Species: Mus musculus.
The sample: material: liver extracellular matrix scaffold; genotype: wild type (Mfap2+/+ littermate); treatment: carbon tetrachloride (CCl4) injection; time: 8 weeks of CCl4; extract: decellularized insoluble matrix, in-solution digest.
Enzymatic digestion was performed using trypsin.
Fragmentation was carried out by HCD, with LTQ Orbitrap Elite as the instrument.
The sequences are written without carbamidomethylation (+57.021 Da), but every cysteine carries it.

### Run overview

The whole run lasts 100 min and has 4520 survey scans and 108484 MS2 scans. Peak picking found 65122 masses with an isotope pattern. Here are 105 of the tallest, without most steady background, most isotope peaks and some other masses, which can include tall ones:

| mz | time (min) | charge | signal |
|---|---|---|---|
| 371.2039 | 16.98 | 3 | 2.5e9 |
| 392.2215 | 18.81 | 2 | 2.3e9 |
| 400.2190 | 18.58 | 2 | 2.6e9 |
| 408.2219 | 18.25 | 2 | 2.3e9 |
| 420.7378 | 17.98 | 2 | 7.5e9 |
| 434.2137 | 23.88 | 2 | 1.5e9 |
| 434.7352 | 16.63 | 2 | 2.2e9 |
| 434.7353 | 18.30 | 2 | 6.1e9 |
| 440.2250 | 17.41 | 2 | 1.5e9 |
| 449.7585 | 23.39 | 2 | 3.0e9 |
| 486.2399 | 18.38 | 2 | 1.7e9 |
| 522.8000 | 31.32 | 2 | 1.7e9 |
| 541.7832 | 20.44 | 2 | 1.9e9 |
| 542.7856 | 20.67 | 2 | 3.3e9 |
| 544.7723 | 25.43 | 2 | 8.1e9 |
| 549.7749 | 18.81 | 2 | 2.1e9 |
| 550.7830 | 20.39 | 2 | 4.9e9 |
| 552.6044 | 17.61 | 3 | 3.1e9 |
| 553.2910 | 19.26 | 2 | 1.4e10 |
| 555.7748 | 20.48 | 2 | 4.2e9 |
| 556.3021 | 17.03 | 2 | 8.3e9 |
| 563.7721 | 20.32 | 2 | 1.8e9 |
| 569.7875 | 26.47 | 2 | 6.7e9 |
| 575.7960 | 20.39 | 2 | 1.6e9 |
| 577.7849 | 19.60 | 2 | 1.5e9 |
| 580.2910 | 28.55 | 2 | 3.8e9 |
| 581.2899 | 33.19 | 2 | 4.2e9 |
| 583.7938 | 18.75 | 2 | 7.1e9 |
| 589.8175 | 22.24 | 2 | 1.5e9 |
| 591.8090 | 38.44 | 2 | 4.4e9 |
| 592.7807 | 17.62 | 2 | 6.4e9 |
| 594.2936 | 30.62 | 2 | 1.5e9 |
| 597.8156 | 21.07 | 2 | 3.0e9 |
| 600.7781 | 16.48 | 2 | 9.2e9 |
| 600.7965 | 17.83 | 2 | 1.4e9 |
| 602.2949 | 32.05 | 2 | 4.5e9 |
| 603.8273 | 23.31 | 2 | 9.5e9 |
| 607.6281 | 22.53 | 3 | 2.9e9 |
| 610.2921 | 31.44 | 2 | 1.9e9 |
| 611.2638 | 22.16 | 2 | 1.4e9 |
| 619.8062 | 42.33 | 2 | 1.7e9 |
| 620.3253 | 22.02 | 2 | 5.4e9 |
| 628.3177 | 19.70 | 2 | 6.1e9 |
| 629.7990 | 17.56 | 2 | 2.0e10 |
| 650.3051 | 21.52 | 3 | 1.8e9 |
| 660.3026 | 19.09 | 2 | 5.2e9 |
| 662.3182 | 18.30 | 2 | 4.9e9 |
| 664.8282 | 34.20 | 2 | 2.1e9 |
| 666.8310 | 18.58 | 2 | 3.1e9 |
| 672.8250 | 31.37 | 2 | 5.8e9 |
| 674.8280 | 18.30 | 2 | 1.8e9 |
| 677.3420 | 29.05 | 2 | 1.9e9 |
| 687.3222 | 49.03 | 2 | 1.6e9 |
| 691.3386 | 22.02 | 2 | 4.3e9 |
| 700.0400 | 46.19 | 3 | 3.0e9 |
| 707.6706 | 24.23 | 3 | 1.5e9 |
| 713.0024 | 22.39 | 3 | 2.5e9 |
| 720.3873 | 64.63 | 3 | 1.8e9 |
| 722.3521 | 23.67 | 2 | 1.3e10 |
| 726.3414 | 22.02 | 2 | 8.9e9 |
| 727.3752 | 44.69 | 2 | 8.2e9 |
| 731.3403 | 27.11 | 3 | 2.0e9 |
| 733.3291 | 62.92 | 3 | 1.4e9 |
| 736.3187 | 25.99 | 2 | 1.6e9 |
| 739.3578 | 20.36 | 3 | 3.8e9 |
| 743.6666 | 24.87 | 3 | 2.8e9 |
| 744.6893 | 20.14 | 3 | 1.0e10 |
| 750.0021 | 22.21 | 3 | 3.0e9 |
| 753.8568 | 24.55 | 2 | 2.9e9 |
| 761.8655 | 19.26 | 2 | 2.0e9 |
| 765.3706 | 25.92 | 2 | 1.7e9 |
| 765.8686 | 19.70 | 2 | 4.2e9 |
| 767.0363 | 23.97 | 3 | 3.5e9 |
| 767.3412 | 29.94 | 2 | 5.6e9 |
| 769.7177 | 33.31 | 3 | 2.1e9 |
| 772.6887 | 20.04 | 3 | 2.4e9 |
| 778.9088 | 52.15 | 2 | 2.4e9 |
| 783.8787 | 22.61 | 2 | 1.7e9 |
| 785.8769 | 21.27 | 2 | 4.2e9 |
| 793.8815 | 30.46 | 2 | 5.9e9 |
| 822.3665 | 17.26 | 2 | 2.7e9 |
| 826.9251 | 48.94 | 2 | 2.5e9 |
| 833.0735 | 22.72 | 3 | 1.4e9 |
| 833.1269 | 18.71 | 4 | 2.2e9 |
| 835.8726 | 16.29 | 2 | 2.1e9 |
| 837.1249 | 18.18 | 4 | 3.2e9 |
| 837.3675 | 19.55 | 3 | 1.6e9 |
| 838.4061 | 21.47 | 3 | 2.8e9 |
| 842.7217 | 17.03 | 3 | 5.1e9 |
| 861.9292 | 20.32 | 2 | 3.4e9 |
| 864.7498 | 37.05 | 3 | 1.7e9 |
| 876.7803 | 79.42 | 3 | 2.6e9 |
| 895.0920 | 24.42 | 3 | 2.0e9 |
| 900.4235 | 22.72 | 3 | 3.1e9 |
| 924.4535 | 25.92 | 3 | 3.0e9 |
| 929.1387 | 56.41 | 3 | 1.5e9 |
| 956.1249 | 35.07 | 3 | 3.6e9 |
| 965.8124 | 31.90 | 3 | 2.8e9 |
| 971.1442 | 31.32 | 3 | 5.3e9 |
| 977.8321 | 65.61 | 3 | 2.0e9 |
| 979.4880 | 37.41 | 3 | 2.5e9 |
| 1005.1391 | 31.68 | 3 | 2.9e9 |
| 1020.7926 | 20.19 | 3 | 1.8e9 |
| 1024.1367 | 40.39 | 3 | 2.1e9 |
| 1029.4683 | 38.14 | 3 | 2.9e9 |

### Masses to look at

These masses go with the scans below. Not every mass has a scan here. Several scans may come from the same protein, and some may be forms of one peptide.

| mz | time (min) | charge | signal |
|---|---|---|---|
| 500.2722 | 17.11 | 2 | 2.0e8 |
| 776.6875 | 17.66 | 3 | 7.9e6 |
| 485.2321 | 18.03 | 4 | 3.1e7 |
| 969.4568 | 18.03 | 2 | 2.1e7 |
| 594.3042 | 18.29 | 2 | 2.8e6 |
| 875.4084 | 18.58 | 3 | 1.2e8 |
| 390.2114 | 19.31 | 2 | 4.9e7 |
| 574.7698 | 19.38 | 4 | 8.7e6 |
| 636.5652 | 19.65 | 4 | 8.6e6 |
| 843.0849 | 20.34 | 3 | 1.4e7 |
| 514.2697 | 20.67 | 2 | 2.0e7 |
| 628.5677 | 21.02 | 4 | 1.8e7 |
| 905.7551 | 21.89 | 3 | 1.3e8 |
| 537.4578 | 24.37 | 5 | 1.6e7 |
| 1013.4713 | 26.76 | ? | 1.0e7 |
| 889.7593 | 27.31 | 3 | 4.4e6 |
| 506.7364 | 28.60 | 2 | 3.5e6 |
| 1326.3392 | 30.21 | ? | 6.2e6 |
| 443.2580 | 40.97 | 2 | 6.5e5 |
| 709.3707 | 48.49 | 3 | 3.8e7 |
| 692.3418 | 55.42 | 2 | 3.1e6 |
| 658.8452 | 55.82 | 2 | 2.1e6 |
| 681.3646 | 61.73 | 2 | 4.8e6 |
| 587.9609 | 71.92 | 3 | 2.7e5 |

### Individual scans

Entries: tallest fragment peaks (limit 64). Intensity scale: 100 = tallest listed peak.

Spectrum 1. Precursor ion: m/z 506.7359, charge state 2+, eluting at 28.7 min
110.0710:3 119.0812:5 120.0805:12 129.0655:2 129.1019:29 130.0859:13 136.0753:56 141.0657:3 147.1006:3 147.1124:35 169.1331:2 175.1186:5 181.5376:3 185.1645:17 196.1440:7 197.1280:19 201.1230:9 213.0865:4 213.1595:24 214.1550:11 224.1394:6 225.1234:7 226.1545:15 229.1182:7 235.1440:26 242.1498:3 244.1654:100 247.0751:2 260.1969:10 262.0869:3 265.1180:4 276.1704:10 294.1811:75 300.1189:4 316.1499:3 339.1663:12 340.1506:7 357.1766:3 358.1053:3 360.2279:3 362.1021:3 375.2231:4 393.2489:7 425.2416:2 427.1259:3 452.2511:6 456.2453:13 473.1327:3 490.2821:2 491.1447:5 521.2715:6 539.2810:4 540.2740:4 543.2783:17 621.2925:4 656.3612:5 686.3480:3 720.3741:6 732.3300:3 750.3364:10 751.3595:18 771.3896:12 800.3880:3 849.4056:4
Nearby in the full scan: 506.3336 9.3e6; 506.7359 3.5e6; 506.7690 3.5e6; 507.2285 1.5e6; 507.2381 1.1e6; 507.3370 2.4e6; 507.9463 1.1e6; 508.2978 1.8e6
Possible peptides:
#1 YVEDMDLK, very strong
From: Murinoglobulin-2 (Mug2, P28666)
Annotated peaks:
129.1019  y1-H2O
130.0859  y1-NH3
136.0753  immonium Y
147.1124  y1
235.1440  a2
260.1969  y2
362.1021  int(DMD)
375.2231  y3
491.1447  int(EDMD)
621.2925  y5
732.3300  y6-H2O
750.3364  y6
849.4056  y7
Likely also present: QLDLSPDPK (2+, m/z 506.77): b2 242.1498, y2 244.1654, b3 357.1766, y4 456.2453, y5 543.2783, y6 656.3612, y7 771.3896

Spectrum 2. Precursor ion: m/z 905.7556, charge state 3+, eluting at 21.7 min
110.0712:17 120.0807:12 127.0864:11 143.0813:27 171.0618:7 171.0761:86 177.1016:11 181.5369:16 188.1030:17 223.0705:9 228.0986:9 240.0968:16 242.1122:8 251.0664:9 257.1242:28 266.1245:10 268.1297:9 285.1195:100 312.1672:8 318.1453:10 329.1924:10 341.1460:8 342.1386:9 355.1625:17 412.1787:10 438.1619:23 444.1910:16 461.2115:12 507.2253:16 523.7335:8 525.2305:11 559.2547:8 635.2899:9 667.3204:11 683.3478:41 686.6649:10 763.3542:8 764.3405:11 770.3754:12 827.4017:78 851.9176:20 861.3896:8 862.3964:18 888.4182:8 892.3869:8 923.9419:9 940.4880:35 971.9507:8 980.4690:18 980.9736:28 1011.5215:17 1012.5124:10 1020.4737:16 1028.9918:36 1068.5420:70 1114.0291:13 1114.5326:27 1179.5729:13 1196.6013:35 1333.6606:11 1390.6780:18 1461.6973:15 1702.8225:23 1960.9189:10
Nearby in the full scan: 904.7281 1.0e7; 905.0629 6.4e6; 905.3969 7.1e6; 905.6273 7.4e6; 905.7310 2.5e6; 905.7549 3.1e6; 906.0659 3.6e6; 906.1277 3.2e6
Possible peptides:
#1 GFP[Oxidation]GNP[Oxidation]GPP[Oxidation]GSP[Oxidation]GAAGHQGAIGSP[Oxidation]GP[Oxidation]AGPR, moderate
From: Collagen alpha-1(III) chain (Col3a1, P08121), if the peptide is right
Annotated peaks:
110.0712  immonium H
120.0807  immonium F
143.0813  int(AA)
171.0761  int(P[Oxidation]G)
177.1016  a2
228.0986  int(NP[Oxidation])
242.1122  int(P[Oxidation]GA)
257.1242  int(QGA)
266.1245  int(HQ)
268.1297  int(P[Oxidation]GP)
285.1195  int(P[Oxidation]GN)
312.1672  y3-NH3
318.1453  b3
329.1924  y3
342.1386  int(GNP[Oxidation]G)
355.1625  int(PP[Oxidation]GS)
525.2305  int(P[Oxidation]GPP[Oxidation]GS)
683.3478  y7
770.3754  y8
827.4017  y9
851.9176  y19(2+)
923.9419  y21(2+)
940.4880  y10
971.9507  y22-NH3(2+)
980.4690  y22(2+)
980.9736  y22(2+) iso1
1011.5215  y11
1020.4737  y23-NH3(2+)
1028.9918  y23(2+)
1068.5420  y12
1114.0291  y25(2+)
1114.5326  y25(2+) iso1
1179.5729  y13-NH3
1196.6013  y13
1333.6606  y14
1390.6780  y15
1702.8225  y19

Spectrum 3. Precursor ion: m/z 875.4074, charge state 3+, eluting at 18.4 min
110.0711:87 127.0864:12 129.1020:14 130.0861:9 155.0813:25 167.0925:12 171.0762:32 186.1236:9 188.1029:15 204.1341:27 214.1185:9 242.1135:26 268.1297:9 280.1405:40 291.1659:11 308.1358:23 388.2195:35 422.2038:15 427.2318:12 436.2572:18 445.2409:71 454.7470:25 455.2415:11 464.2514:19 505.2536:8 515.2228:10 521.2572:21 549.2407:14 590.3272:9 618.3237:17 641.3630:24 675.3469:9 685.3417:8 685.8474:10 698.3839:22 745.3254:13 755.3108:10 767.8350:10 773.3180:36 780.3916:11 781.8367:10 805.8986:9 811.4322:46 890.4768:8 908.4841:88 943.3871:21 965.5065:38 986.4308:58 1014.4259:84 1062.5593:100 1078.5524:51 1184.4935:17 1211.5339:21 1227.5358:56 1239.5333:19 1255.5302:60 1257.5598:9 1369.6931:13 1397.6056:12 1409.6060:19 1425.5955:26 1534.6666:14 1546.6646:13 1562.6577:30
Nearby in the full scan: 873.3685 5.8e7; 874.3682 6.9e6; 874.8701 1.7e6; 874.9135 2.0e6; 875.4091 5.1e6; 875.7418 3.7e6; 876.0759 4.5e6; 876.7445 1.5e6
Possible peptides:
#1 GDRGENGSP[Oxidation]GAP[Oxidation]GAP[Oxidation]GHPGPP[Oxidation]GPVGPSGK, moderate
#2 GDRGENGSP[Oxidation]GAP[Oxidation]GAPGHP[Oxidation]GPP[Oxidation]GPVGPSGK, very weak
Localization is not certain.
From: Collagen alpha-1(III) chain (Col3a1, P08121), if the peptide is right
Annotated peaks (best match):
110.0711  immonium H
127.0864  int(PG-CO)
129.1020  y1-H2O
130.0861  y1-NH3
155.0813  int(PG)
171.0762  int(P[Oxidation]G)
186.1236  y2-H2O
204.1341  y2
214.1185  y5-H2O(2+)
242.1135  int(P[Oxidation]GA)
268.1297  int(GPP[Oxidation])
291.1659  y3
308.1358  int(P[Oxidation]GH)
388.2195  y4
422.2038  int(PGPP[Oxidation]G)
427.2318  y5-H2O
445.2409  y5
454.7470  y10(2+)
464.2514  int(PP[Oxidation]GPV)
515.2228  b5
549.2407  int(P[Oxidation]GAP[Oxidation]GH)
641.3630  y7
685.3417  y15(2+)
685.8474  y15(2+) iso1
698.3839  y8
745.3254  a8
755.3108  b8-H2O
773.3180  b8
781.8367  b17(2+)
805.8986  y18(2+)
811.4322  y9
890.4768  y10-H2O
908.4841  y10
943.3871  b10
965.5065  y11
986.4308  a11
1014.4259  b11
1062.5593  y12
1184.4935  b13
1227.5358  a14
1255.5302  b14
1369.6931  y15
1397.6056  a16
1425.5955  b16
1534.6666  a17
1562.6577  b17

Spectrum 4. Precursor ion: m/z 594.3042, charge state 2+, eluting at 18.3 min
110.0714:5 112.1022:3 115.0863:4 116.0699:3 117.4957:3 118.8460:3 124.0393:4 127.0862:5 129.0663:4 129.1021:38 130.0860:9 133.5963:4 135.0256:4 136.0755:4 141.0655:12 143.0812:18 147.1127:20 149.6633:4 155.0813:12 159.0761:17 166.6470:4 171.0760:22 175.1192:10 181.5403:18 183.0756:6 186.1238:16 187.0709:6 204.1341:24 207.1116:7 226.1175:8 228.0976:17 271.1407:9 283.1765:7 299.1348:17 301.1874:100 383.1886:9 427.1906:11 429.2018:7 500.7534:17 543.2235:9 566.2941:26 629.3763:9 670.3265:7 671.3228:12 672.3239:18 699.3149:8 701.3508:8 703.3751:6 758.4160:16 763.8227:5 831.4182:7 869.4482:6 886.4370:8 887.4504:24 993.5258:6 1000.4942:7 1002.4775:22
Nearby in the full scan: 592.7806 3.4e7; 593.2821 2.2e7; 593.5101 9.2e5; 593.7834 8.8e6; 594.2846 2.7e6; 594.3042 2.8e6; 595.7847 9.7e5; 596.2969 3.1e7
Possible peptides:
#1 GKDEELQNVR, very strong
From: GRIP1-associated protein 1 (Gripap1, Q8VD04)
Annotated peaks:
175.1192  y1
186.1238  b2
629.3763  y5
672.3239  b6
758.4160  y6
869.4482  y7-H2O
887.4504  y7
1002.4775  y8

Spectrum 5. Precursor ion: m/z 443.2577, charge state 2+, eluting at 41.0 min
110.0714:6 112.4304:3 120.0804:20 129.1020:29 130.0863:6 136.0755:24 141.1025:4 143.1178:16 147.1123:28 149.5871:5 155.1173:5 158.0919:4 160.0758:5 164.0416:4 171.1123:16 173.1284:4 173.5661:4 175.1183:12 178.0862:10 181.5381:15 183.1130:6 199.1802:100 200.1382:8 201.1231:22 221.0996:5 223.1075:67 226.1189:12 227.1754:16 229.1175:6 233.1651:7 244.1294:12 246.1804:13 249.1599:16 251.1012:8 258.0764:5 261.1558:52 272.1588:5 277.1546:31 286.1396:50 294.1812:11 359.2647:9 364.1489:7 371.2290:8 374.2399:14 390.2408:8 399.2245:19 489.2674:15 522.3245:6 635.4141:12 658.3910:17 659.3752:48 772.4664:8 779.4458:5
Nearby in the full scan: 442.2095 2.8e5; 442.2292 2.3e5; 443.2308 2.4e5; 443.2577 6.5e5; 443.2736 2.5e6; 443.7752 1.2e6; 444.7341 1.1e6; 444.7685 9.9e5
Possible peptides:
#1 SYIYLVK, moderate
#2 SYLYLVK, very weak
The sequence fits with Ile and with Leu.
From: Murinoglobulin-2 (Mug2, P28666) (or a close relative)
Annotated peaks (best match):
129.1020  y1-H2O
130.0863  y1-NH3
136.0755  immonium Y
147.1123  y1
223.1075  a2
246.1804  y2
251.1012  b2
359.2647  y3
522.3245  y4
635.4141  y5

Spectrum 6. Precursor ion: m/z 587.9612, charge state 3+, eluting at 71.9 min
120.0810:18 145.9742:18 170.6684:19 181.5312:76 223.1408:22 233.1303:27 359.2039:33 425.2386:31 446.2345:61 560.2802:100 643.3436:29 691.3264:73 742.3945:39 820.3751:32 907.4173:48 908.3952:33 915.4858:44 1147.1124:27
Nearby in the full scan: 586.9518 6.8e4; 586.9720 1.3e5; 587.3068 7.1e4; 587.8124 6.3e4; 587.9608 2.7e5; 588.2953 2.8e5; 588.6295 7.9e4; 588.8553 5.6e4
Possible peptides:
#1 TGLEELVLSEMNSPSR, strong
From: GRIP1-associated protein 1 (Gripap1, Q8VD04)
Annotated peaks:
359.2039  y3
446.2345  y4
560.2802  y5
691.3264  y6
742.3945  b7
820.3751  y7

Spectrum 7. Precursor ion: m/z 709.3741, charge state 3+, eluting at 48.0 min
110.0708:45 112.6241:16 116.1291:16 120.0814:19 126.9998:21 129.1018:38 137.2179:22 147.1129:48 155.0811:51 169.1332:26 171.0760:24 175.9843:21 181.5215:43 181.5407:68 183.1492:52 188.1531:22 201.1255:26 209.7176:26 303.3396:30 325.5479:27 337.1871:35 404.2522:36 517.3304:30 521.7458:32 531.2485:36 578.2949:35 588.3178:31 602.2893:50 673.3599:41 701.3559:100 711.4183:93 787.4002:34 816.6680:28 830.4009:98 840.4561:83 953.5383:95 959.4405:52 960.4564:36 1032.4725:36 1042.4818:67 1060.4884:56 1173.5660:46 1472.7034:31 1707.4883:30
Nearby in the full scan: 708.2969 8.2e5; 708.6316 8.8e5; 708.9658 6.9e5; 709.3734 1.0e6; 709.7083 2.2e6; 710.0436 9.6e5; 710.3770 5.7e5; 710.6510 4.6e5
Possible peptides:
#1 RTGETGVEETILEGHLGVTK, very strong
From: Ubiquitin carboxyl-terminal hydrolase 9X (Usp9x, P70398)
Annotated peaks:
110.0708  immonium H
129.1018  y1-H2O
147.1129  y1
404.2522  y4
517.3304  y5
521.7458  b10-H2O(2+)
578.2949  b11-H2O(2+)
602.2893  b6
673.3599  a7
701.3559  b7
711.4183  y7
830.4009  b8
840.4561  y8
953.5383  y9
959.4405  b9
1042.4818  b10-H2O
1060.4884  b10
1173.5660  b11
1472.7034  b14

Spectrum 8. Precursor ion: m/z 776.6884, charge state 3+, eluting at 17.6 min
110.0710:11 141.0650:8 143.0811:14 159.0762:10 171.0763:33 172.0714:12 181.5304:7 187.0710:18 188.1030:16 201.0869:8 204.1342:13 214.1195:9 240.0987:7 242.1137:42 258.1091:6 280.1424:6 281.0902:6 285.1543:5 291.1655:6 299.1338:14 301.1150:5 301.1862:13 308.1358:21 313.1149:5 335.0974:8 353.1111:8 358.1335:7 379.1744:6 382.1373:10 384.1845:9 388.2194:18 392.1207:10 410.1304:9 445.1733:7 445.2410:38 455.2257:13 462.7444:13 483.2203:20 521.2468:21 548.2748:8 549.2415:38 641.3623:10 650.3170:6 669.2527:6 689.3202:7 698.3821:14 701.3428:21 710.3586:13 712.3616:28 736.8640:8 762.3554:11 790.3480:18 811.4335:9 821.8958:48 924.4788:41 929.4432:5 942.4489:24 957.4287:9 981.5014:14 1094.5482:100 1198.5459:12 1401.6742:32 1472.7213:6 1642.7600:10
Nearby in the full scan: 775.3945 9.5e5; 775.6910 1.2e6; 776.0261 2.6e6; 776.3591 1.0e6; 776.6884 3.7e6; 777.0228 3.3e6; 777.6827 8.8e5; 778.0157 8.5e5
Possible peptides:
#1 GENGSP[Oxidation]GAP[Oxidation]GAP[Oxidation]GHP[Oxidation]GP[Oxidation]P[Oxidation]GPVGPSGK, moderate
From: Collagen alpha-1(III) chain (Col3a1, P08121), if the peptide is right
Annotated peaks:
110.0710  immonium H
143.0811  int(P[Oxidation]G-CO)
159.0762  a2
171.0763  int(P[Oxidation]G)
172.0714  int(NG)
187.0710  b2
201.0869  int(SP[Oxidation])
204.1342  y2
214.1195  y5-H2O(2+)
240.0987  int(GSP[Oxidation]-H2O)
242.1137  int(P[Oxidation]GA)
258.1091  int(GSP[Oxidation])
291.1655  y3
299.1338  int(GAP[Oxidation]G)
301.1150  b3
308.1358  int(P[Oxidation]GH)
358.1335  b4
379.1744  int(AP[Oxidation]GH)
388.2194  y4
445.1733  b5
445.2410  y5
462.7444  y10(2+)
483.2203  int(P[Oxidation]GAP[Oxidation]GA)
549.2415  int(P[Oxidation]GAP[Oxidation]GH)
641.3623  y7
669.2527  b8-NH3
698.3821  y8
701.3428  y15(2+)
736.8640  y16(2+)
811.4335  y9
821.8958  y18(2+)
924.4788  y10
942.4489  y21(2+)
981.5014  y11
1094.5482  y12
1401.6742  y15
1472.7213  y16

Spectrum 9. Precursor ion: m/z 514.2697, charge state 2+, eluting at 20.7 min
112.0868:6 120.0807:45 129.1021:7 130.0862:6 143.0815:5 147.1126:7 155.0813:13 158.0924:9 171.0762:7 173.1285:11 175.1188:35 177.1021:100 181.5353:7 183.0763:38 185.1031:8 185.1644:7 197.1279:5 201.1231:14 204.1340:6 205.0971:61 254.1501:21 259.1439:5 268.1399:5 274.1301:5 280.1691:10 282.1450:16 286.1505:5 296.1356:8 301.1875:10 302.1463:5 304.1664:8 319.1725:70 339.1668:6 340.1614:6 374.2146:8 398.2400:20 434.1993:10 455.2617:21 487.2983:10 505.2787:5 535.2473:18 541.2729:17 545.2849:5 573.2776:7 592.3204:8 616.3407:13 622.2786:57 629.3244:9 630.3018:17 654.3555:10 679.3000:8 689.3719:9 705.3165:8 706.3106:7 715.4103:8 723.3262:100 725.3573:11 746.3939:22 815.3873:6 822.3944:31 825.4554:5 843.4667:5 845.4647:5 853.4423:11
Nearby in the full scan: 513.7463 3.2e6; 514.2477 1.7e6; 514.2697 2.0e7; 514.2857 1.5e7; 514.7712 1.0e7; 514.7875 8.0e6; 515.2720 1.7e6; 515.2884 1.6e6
Possible peptides:
#1 [Formyl]-GPVGPHGPPGK, weak
From: Collagen alpha-1(III) chain (Col3a1, P08121), if the peptide is right
Annotated peaks:
129.1021  y1-H2O
130.0862  y1-NH3
147.1126  y1
155.0813  a2
183.0763  b2
204.1340  y2
254.1501  a3
282.1450  b3
301.1875  y3
339.1668  b4
398.2400  y4
455.2617  y5
545.2849  a6
573.2776  b6
592.3204  y6
630.3018  b7
689.3719  y7
746.3939  y8
845.4647  y9

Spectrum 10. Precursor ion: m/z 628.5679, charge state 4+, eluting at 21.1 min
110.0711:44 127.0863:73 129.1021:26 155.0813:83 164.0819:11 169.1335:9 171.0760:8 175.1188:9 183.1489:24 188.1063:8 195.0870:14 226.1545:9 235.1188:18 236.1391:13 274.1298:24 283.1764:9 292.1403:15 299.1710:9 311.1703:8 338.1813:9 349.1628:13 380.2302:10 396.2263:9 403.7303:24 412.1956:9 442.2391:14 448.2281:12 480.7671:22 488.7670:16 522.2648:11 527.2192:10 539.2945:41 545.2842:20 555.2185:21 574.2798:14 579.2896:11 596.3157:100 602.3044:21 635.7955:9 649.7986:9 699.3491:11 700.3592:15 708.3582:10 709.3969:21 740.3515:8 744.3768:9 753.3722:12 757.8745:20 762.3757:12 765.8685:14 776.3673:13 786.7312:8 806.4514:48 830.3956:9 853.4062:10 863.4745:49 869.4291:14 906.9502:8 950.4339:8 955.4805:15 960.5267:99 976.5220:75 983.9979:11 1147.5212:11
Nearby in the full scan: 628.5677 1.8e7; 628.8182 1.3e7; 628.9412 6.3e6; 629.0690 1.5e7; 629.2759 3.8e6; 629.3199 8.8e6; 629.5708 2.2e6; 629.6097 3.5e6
Possible peptides:
#1 GPVGPHGPP[Oxidation]GKDGTSGHPGPIGPP[Oxidation]GPR, moderate
From: Collagen alpha-1(III) chain (Col3a1, P08121), if the peptide is right
Annotated peaks:
110.0711  immonium H
127.0863  a2
155.0813  b2
171.0760  int(P[Oxidation]G)
175.1188  y1
195.0870  int(HG)
226.1545  a3
235.1188  int(PH)
236.1391  b3-H2O
283.1764  a4
292.1403  int(GPH)
299.1710  int(P[Oxidation]GK)
311.1703  b4
349.1628  int(GPHG)
396.2263  int(PP[Oxidation]GK)
403.7303  y8(2+)
442.2391  y4
448.2281  y14(3+)
480.7671  y10(2+)
522.2648  y5-NH3
539.2945  y5
545.2842  b6
579.2896  y6-NH3
596.3157  y6
602.3044  b7
699.3491  b8
700.3592  y15(2+)
709.3969  y7
753.3722  y24(3+)
757.8745  y16(2+)
776.3673  b17(2+)
806.4514  y8
853.4062  b19(2+)
863.4745  y9
869.4291  b10
906.9502  y19(2+)
955.4805  y20(2+)
960.5267  y10
983.9979  y21(2+)

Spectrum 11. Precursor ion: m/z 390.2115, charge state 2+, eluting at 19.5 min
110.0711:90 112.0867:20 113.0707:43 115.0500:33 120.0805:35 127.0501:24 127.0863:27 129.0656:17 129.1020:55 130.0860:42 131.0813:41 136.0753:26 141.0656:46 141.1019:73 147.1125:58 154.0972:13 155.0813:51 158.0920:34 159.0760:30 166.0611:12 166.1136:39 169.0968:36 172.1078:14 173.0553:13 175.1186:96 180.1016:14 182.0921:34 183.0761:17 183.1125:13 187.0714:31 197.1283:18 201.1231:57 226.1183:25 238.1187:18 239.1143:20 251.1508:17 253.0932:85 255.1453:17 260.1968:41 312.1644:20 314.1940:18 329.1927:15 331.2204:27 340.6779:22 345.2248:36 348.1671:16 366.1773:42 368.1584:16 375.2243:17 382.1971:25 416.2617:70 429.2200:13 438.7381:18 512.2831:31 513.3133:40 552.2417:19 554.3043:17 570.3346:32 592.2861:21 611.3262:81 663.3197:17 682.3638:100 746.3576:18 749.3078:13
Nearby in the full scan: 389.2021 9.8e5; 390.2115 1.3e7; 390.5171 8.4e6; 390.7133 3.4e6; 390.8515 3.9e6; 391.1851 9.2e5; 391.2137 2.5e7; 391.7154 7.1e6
Possible peptides: no peptide assigned

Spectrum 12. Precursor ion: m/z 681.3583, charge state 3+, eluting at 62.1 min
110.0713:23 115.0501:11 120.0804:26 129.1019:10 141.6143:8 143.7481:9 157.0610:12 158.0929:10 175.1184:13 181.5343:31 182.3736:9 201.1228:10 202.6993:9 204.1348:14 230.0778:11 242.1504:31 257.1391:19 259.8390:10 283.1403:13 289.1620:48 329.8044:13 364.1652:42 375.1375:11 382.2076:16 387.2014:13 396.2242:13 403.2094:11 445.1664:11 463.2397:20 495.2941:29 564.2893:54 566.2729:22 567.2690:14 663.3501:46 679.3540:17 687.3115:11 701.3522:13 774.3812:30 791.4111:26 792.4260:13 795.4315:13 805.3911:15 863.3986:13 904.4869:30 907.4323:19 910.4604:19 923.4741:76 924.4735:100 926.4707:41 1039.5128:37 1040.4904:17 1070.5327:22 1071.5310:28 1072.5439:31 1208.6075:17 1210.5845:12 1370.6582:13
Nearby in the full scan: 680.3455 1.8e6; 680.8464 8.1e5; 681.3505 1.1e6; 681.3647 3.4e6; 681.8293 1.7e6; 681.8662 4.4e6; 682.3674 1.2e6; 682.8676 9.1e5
Possible peptides:
#1 VPNAISVNDEVLQVTVCGK, very strong
From: Murinoglobulin-2 (Mug2, P28666)
Annotated peaks:
129.1019  y1-H2O
204.1348  y2
283.1403  int(PNA)
364.1652  y3
382.2076  b4
387.2014  y7-H2O(2+)
396.2242  int(PNAI)
463.2397  y4
495.2941  b5
564.2893  y5
663.3501  y6
774.3812  y14(2+)
791.4111  y7
795.4315  b8
904.4869  y8
910.4604  b9
923.4741  y17(2+)
1039.5128  b10

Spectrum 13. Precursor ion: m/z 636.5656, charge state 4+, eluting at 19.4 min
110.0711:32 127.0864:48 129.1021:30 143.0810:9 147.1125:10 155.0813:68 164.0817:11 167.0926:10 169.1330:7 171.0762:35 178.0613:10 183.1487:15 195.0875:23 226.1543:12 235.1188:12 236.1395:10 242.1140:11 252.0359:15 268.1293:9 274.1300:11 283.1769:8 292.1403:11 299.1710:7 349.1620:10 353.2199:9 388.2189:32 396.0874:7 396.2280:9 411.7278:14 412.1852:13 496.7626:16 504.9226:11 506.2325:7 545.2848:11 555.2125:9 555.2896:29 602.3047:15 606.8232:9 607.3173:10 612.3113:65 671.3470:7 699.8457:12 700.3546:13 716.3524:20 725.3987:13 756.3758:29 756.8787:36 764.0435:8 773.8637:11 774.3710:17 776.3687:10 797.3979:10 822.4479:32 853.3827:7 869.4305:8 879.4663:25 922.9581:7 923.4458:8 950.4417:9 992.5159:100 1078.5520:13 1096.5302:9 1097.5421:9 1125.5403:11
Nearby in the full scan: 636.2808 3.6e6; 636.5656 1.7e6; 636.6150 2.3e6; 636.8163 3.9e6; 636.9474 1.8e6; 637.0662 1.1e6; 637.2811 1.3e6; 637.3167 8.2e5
Possible peptides:
#1 GPVGPHGPP[Oxidation]GKDGTSGHP[Oxidation]GPIGP[Oxidation]P[Oxidation]GPR, very weak
#2 GPVGPHGPP[Oxidation]GKDGTSGHP[Oxidation]GPIGPP[Oxidation]GP[Oxidation]R, very weak
Localization is not certain.
From: Collagen alpha-1(III) chain (Col3a1, P08121), if the peptide is right
Annotated peaks (best match):
110.0711  immonium H
127.0864  a2
143.0810  int(P[Oxidation]G-CO)
155.0813  b2
167.0926  int(HG-CO)
171.0762  int(P[Oxidation]G)
195.0875  int(HG)
226.1543  a3
235.1188  int(PH)
236.1395  b3-H2O
268.1293  int(GPP[Oxidation])
292.1403  int(GPH)
299.1710  int(P[Oxidation]GK)
349.1620  int(GPHG)
396.2280  int(PP[Oxidation]GK)
411.7278  y8(2+)
496.7626  y10(2+)
545.2848  b6
555.2896  y5
602.3047  b7
612.3113  y6
716.3524  y15(2+)
725.3987  y7
764.0435  y24(3+)
773.8637  y16(2+)
774.3710  y16(2+) iso1
776.3687  b17(2+)
822.4479  y8
869.4305  b10
879.4663  y9
922.9581  y19(2+)
992.5159  y10

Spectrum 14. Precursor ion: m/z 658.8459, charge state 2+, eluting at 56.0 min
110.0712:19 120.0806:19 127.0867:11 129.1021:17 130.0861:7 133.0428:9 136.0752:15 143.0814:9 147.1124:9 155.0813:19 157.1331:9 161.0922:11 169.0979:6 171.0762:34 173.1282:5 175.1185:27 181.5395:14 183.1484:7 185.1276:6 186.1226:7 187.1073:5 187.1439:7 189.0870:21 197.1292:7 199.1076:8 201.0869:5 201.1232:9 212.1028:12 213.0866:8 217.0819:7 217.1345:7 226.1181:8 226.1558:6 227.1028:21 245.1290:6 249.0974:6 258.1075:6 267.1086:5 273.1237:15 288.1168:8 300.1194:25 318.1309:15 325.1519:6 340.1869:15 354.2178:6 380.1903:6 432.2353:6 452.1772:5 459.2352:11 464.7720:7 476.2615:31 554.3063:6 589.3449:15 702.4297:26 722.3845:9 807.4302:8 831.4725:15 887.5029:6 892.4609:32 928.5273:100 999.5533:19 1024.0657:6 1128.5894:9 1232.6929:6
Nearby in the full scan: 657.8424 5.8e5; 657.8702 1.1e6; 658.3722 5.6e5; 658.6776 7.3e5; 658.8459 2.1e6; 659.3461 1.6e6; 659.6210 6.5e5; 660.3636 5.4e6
Possible peptides:
#1 TSEAPELLPGFR, very strong
From: Lipolysis-stimulated lipoprotein receptor (Lsr, Q99KG5)
Annotated peaks:
120.0806  immonium F
127.0867  int(PG-CO)
155.0813  int(PG)
161.0922  a2
169.0979  int(AP)
171.0762  b2-H2O
175.1185  y1
189.0870  b2
199.1076  int(PE-CO)
201.0869  int(EA)
217.0819  int(SE)
227.1028  int(PE)
288.1168  int(SEA)
300.1194  b3-H2O
318.1309  b3
340.1869  int(PEL)
459.2352  y4-NH3
464.7720  y8(2+)
476.2615  y4
589.3449  y5
702.4297  y6
831.4725  y7
928.5273  y8
999.5533  y9
1128.5894  y10

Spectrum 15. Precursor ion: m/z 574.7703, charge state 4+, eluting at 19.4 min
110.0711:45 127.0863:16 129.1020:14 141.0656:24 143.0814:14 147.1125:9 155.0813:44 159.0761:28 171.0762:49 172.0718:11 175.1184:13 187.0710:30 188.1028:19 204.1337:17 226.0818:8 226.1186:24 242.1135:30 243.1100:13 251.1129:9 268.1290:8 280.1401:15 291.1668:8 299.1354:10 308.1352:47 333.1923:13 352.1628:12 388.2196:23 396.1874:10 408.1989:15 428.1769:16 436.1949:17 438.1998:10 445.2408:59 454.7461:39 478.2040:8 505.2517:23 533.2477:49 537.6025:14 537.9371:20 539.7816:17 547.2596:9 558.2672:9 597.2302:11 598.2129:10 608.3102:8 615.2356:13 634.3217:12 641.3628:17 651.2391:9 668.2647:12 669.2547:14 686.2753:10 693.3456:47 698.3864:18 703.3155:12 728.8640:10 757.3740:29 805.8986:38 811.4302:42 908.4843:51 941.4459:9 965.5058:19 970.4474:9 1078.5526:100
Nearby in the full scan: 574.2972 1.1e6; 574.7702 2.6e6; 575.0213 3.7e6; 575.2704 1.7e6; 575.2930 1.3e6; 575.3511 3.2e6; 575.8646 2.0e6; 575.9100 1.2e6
Possible peptides:
#1 GENGSP[Oxidation]GAPGAP[Oxidation]GHP[Oxidation]GPP[Oxidation]GPVGPSGK, moderate
From: Collagen alpha-1(III) chain (Col3a1, P08121), if the peptide is right
Annotated peaks:
110.0711  immonium H
127.0863  int(PG-CO)
129.1020  y1-H2O
143.0814  int(P[Oxidation]G-CO)
147.1125  y1
155.0813  int(PG)
159.0761  a2
171.0762  int(P[Oxidation]G)
172.0718  int(NG)
187.0710  b2
204.1337  y2
226.1186  int(GAP)
242.1135  int(P[Oxidation]GA)
251.1129  int(HP[Oxidation])
268.1290  int(P[Oxidation]GP)
291.1668  y3
299.1354  int(GAP[Oxidation]G)
308.1352  int(P[Oxidation]GH)
388.2196  y4
396.1874  int(P[Oxidation]GAPG)
438.1998  int(P[Oxidation]GPP[Oxidation]G)
445.2408  y5
454.7461  y10(2+)
478.2040  int(P[Oxidation]GHP[Oxidation]G)
505.2517  y17(3+)
533.2477  int(PGAP[Oxidation]GH)
537.6025  y18(3+)
537.9371  y18(3+) iso1
539.7816  y12(2+)
597.2302  b7-H2O
598.2129  b7-NH3
608.3102  y13(2+)
615.2356  b7
641.3628  y7
668.2647  b8-H2O
669.2547  b8-NH3
686.2753  b8
693.3456  y15(2+)
698.3864  y8
728.8640  y16(2+)
757.3740  y17(2+)
805.8986  y18(2+)
811.4302  y9
908.4843  y10
965.5058  y11
1078.5526  y12

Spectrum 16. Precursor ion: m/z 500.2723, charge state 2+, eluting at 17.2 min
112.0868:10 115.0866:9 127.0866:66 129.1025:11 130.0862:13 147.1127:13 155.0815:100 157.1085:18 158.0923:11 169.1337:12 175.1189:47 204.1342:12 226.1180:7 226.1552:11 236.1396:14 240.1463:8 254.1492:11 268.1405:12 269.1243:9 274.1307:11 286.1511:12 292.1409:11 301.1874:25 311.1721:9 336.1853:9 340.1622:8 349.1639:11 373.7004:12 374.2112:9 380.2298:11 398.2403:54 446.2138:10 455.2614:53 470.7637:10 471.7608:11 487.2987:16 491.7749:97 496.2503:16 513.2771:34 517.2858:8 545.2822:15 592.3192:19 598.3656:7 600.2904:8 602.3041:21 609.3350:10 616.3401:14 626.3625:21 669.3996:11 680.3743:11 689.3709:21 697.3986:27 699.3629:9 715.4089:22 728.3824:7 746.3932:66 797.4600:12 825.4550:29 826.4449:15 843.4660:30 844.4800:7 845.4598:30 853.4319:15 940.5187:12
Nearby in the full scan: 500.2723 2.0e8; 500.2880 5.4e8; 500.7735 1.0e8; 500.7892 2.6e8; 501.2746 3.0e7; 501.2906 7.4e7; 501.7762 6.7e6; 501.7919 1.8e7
Possible peptides:
#1 GPVGPHGPPGK, very strong
From: Collagen alpha-1(III) chain (Col3a1, P08121)
Annotated peaks:
127.0866  a2
129.1025  y1-H2O
130.0862  y1-NH3
147.1127  y1
155.0815  b2
204.1342  y2
226.1552  a3
236.1396  b3-H2O
254.1492  b3
292.1409  int(GPH)
301.1874  y3
311.1721  b4
349.1639  int(GPHG)
373.7004  y8(2+)
380.2298  y4-H2O
398.2403  y4
455.2614  y5
471.7608  y10(2+)
517.2858  a6
545.2822  b6
592.3192  y6
602.3041  b7
689.3709  y7
699.3629  b8
746.3932  y8
845.4598  y9
853.4319  b10
Likely also present: RQVEIAQR (2+, m/z 500.29): y1 175.1189, y3 374.2112, y4 487.2987, b4 513.2771, y5 616.3401, b5 626.3625, b6 697.3986, y6 715.4089, b7 825.4550, y7 843.4660

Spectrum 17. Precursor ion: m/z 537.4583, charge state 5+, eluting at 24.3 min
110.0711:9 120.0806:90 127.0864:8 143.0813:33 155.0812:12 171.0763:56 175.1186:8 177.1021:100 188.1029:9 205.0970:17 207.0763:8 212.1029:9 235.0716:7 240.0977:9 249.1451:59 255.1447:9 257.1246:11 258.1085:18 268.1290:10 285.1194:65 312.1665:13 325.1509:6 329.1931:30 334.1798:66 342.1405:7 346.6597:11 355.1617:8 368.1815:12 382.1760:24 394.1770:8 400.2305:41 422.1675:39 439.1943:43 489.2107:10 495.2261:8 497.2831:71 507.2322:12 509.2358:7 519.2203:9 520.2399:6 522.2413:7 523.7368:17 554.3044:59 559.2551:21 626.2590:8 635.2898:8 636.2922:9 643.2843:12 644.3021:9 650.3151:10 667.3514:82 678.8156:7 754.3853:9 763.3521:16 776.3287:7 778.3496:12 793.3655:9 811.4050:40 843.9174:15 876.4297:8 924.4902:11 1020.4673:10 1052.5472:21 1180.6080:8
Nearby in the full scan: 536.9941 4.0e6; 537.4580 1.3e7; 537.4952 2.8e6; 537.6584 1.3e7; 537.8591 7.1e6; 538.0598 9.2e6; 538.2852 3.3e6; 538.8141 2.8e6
Possible peptides:
#1 GFP[Oxidation]GNPGPP[Oxidation]GSP[Oxidation]GAAGHQGAIGSP[Oxidation]GPAGPR, weak
#2 GFPGNP[Oxidation]GPP[Oxidation]GSP[Oxidation]GAAGHQGAIGSP[Oxidation]GPAGPR, very weak
#3 GFP[Oxidation]GNP[Oxidation]GPPGSP[Oxidation]GAAGHQGAIGSP[Oxidation]GPAGPR, very weak
Localization is not certain.
From: Collagen alpha-1(III) chain (Col3a1, P08121), if the peptide is right
Annotated peaks (best match):
110.0711  immonium H
120.0806  immonium F
127.0864  int(PG-CO)
143.0813  int(AA)
155.0812  int(PG)
171.0763  int(P[Oxidation]G)
175.1186  y1
177.1021  a2
205.0970  b2
212.1029  int(NP)
240.0977  int(P[Oxidation]GS-H2O)
249.1451  y5(2+)
255.1447  y2-NH3
257.1246  int(QGA)
258.1085  int(P[Oxidation]GS)
268.1290  int(GPP[Oxidation])
285.1194  int(P[Oxidation]GN)
312.1665  y3-NH3
325.1509  int(GPP[Oxidation]G)
329.1931  y3
334.1798  y7(2+)
355.1617  int(PP[Oxidation]GS)
400.2305  y4
439.1943  int(P[Oxidation]GNPG)
489.2107  b5
497.2831  y5
507.2322  int(P[Oxidation]GAAGH)
509.2358  int(PGPP[Oxidation]GS)
554.3044  y6
626.2590  b7-NH3
643.2843  b7
667.3514  y7
754.3853  y8
811.4050  y9
843.9174  y19(2+)
924.4902  y10
1052.5472  y12
1180.6080  y13

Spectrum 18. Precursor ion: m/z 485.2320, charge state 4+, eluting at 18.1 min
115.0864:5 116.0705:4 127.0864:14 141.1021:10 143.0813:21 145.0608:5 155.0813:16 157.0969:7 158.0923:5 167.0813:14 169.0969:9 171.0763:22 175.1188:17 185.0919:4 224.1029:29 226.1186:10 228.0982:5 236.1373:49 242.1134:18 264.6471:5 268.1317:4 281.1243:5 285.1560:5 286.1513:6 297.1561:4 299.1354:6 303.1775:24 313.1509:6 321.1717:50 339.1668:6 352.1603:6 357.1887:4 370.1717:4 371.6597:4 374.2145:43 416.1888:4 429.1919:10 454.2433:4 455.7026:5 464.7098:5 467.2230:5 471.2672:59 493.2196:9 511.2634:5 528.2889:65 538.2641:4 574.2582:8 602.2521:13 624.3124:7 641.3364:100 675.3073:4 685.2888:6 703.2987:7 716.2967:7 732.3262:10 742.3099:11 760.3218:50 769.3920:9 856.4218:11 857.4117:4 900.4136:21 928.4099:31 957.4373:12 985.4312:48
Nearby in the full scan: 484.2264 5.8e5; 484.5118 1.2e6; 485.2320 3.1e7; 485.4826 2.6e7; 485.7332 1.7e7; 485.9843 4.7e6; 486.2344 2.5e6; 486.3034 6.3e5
Possible peptides:
#1 SGDRGETGPAGPSGAP[Oxidation]GPAGAR, strong
From: Collagen alpha-1(III) chain (Col3a1, P08121)
Annotated peaks:
127.0864  int(GP-CO)
141.1021  int(PA-CO)
143.0813  int(P[Oxidation]G-CO)
145.0608  b2
155.0813  int(GP)
157.0969  int(PS-CO)
158.0923  y1-NH3
167.0813  int(PS-H2O)
169.0969  int(PA)
171.0763  int(P[Oxidation]G)
175.1188  y1
185.0919  int(PS)
224.1029  int(GPS-H2O)
226.1186  int(GPA)
236.1373  y5(2+)
242.1134  int(GPS)
264.6471  y6(2+)
286.1513  y3-NH3
297.1561  int(PAGA)
299.1354  int(GPSG)
303.1775  y3
313.1509  int(AGPS)
321.1717  y7(2+)
339.1668  int(AP[Oxidation]GP)
357.1887  y4-NH3
371.6597  b8-H2O(2+)
374.2145  y4
416.1888  b4
429.1919  b9(2+)
454.2433  y5-NH3
455.7026  b10-H2O(2+)
464.7098  b10(2+)
467.2230  int(PAGPSG)
471.2672  y5
493.2196  b11(2+)
511.2634  y6-NH3
528.2889  y6
574.2582  a6
602.2521  b6
624.3124  y7-NH3
641.3364  y7
675.3073  a7
685.2888  b7-H2O
703.2987  b7
732.3262  a8
742.3099  b8-H2O
760.3218  b8
769.3920  y9
856.4218  y10
900.4136  a10
928.4099  b10
957.4373  a11
985.4312  b11

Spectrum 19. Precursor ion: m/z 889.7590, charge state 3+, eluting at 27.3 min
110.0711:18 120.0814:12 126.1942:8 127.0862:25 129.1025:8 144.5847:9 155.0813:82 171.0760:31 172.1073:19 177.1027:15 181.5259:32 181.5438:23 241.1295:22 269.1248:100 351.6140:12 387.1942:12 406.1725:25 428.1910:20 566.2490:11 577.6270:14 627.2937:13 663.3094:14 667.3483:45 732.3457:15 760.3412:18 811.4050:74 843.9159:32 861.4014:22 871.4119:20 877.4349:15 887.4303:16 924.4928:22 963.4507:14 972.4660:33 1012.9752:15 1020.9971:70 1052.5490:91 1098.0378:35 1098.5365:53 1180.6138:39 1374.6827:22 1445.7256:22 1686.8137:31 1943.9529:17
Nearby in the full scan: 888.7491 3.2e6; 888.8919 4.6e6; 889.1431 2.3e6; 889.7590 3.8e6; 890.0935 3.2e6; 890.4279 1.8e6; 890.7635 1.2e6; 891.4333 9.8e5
Possible peptides:
#1 GFPGNPGPP[Oxidation]GSP[Oxidation]GAAGHQGAIGSP[Oxidation]GPAGPR, very weak
From: Collagen alpha-1(III) chain (Col3a1, P08121), if the peptide is right
Annotated peaks:
110.0711  immonium H
120.0814  immonium F
127.0862  int(PG-CO)
155.0813  int(PG)
171.0760  int(P[Oxidation]G)
177.1027  a2
269.1248  int(PGN)
627.2937  b7
667.3483  y7
811.4050  y9
843.9159  y19(2+)
887.4303  y20(2+)
924.4928  y10
963.4507  b11-H2O
972.4660  y22(2+)
1020.9971  y23(2+)
1052.5490  y12
1098.0378  y25(2+)
1098.5365  y25(2+) iso1
1180.6138  y13
1374.6827  y15
1445.7256  y16
1686.8137  y19
1943.9529  y22

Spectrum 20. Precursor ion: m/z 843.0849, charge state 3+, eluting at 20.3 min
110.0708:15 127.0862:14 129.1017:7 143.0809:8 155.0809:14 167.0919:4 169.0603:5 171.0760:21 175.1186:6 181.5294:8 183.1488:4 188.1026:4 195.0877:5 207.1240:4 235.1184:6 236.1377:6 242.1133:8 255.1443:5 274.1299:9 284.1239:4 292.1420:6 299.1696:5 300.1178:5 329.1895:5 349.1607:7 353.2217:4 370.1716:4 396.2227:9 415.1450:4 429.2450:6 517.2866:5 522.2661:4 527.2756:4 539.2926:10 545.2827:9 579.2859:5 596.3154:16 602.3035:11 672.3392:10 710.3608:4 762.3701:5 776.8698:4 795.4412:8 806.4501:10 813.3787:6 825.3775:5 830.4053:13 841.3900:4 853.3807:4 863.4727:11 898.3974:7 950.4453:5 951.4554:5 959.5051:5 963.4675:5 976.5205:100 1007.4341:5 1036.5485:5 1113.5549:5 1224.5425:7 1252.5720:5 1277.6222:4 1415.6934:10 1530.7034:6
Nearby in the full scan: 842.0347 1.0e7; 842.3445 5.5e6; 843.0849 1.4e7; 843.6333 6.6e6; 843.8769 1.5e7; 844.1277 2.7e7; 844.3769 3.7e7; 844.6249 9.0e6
Possible peptides:
#1 GPVGPHGPP[Oxidation]GKDGTSGHP[Oxidation]GPIGPP[Oxidation]GPR, very weak
From: Collagen alpha-1(III) chain (Col3a1, P08121), if the peptide is right
Annotated peaks:
110.0708  immonium H
127.0862  a2
143.0809  int(P[Oxidation]G-CO)
155.0809  b2
167.0919  int(HG-CO)
171.0760  int(P[Oxidation]G)
175.1186  y1
195.0877  int(HG)
207.1240  int(PH-CO)
235.1184  int(PH)
236.1377  b3-H2O
255.1443  y2-NH3
292.1420  int(GPH)
299.1696  int(P[Oxidation]GK)
329.1895  y3
349.1607  int(GPHG)
396.2227  int(PP[Oxidation]GK)
517.2866  a6
522.2661  y5-NH3
527.2756  b6-H2O
539.2926  y5
545.2827  b6
579.2859  y6-NH3
596.3154  y6
602.3035  b7
806.4501  y8
863.4727  y9
963.4675  y20(2+)
976.5205  y10
1415.6934  y15

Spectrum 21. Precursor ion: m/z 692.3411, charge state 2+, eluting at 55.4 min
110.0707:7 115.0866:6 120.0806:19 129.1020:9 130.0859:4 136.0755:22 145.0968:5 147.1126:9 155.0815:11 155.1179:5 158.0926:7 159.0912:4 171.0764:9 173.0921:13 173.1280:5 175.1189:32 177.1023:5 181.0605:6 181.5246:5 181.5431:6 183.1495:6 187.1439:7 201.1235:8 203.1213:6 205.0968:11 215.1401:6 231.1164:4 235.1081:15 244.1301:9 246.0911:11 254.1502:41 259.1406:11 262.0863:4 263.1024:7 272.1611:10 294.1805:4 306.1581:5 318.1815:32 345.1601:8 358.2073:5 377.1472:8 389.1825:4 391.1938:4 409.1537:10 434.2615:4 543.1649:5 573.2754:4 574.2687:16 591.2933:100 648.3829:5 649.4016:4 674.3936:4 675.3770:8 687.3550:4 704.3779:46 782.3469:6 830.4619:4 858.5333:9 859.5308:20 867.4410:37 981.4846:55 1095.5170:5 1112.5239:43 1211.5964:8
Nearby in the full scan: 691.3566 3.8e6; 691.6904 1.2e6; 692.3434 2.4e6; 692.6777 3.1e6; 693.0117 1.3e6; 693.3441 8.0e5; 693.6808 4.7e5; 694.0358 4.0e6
Possible peptides:
#1 ATVMNYLPTSMR, very strong
From: Murinoglobulin-2 (Mug2, P28666)
Annotated peaks:
136.0755  immonium Y
145.0968  a2
155.0815  b2-H2O
158.0926  y1-NH3
173.0921  b2
173.1280  int(TV-CO)
175.1189  y1
201.1235  int(TV)
203.1213  int(VM-CO)
231.1164  int(VM)
246.0911  int(MN)
254.1502  b3-H2O
272.1611  b3
306.1581  y2
345.1601  int(VMN)
409.1537  int(MNY)
574.2687  y5-NH3
591.2933  y5
687.3550  y6-NH3
704.3779  y6
867.4410  y7
981.4846  y8
1112.5239  y9
1211.5964  y10

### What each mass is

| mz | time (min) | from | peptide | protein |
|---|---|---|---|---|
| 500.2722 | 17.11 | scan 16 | GPVGPHGPPGK | Col3a1 |
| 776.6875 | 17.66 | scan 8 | GENGSP[Oxidation]GAP[Oxidation]GAP[Oxidation]GHP[Oxidation]GP[Oxidation]P[Oxidation]GPVGPSGK (uncertain) | Col3a1, if the peptide is right |
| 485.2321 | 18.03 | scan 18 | SGDRGETGPAGPSGAP[Oxidation]GPAGAR | Col3a1 |
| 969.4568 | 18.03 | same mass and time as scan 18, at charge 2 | SGDRGETGPAGPSGAP[Oxidation]GPAGAR | Col3a1 |
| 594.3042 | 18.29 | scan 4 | GKDEELQNVR | Gripap1 |
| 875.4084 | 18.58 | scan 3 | GDRGENGSP[Oxidation]GAP[Oxidation]GAP[Oxidation]GHPGPP[Oxidation]GPVGPSGK (uncertain) | Col3a1, if the peptide is right |
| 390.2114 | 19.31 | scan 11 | unknown | - |
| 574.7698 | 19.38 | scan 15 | GENGSP[Oxidation]GAPGAP[Oxidation]GHP[Oxidation]GPP[Oxidation]GPVGPSGK (uncertain) | Col3a1, if the peptide is right |
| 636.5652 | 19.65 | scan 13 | GPVGPHGPP[Oxidation]GKDGTSGHP[Oxidation]GPIGP[Oxidation]P[Oxidation]GPR (only a guess) | Col3a1, if the peptide is right |
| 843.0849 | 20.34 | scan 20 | GPVGPHGPP[Oxidation]GKDGTSGHP[Oxidation]GPIGPP[Oxidation]GPR (only a guess) | Col3a1, if the peptide is right |
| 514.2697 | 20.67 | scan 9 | [Formyl]-GPVGPHGPPGK (uncertain) | Col3a1, if the peptide is right |
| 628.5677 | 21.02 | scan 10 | GPVGPHGPP[Oxidation]GKDGTSGHPGPIGPP[Oxidation]GPR (uncertain) | Col3a1, if the peptide is right |
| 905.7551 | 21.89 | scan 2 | GFP[Oxidation]GNP[Oxidation]GPP[Oxidation]GSP[Oxidation]GAAGHQGAIGSP[Oxidation]GP[Oxidation]AGPR (uncertain) | Col3a1, if the peptide is right |
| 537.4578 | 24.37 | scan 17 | GFP[Oxidation]GNPGPP[Oxidation]GSP[Oxidation]GAAGHQGAIGSP[Oxidation]GPAGPR (uncertain) | Col3a1, if the peptide is right |
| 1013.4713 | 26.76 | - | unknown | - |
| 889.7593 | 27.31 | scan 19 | GFPGNPGPP[Oxidation]GSP[Oxidation]GAAGHQGAIGSP[Oxidation]GPAGPR (only a guess) | Col3a1, if the peptide is right |
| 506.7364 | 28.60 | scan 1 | YVEDMDLK | Mug2 |
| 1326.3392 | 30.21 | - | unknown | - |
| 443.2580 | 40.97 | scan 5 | SYIYLVK (I or L uncertain) | Mug2 (or a close relative) |
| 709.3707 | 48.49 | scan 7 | RTGETGVEETILEGHLGVTK | Usp9x |
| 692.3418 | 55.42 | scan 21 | ATVMNYLPTSMR | Mug2 |
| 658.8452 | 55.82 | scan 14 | TSEAPELLPGFR | Lsr |
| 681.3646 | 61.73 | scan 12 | VPNAISVNDEVLQVTVCGK | Mug2 |
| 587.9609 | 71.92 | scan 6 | TGLEELVLSEMNSPSR | Gripap1 |

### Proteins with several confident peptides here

- Scans 1, 5, 12 and 21: 4 peptides of Murinoglobulin-2 (Mug2, P28666). These scans cover residues 235-253, 447-453, 660-667 and 814-825 of its 1451 residues. 1 of the peptides could also come from a close relative.
- Scans 4 and 6: 2 peptides of GRIP1-associated protein 1 (Gripap1, Q8VD04). These scans cover residues 525-534 and 608-623 of its 806 residues.
- Scans 16 and 18: 2 peptides of Collagen alpha-1(III) chain (Col3a1, P08121). These scans cover residues 1060-1081 and 1139-1149 of its 1464 residues. Scans 2, 3, 8, 9, 10, 13, 15, 17, 19 and 20 may belong here too.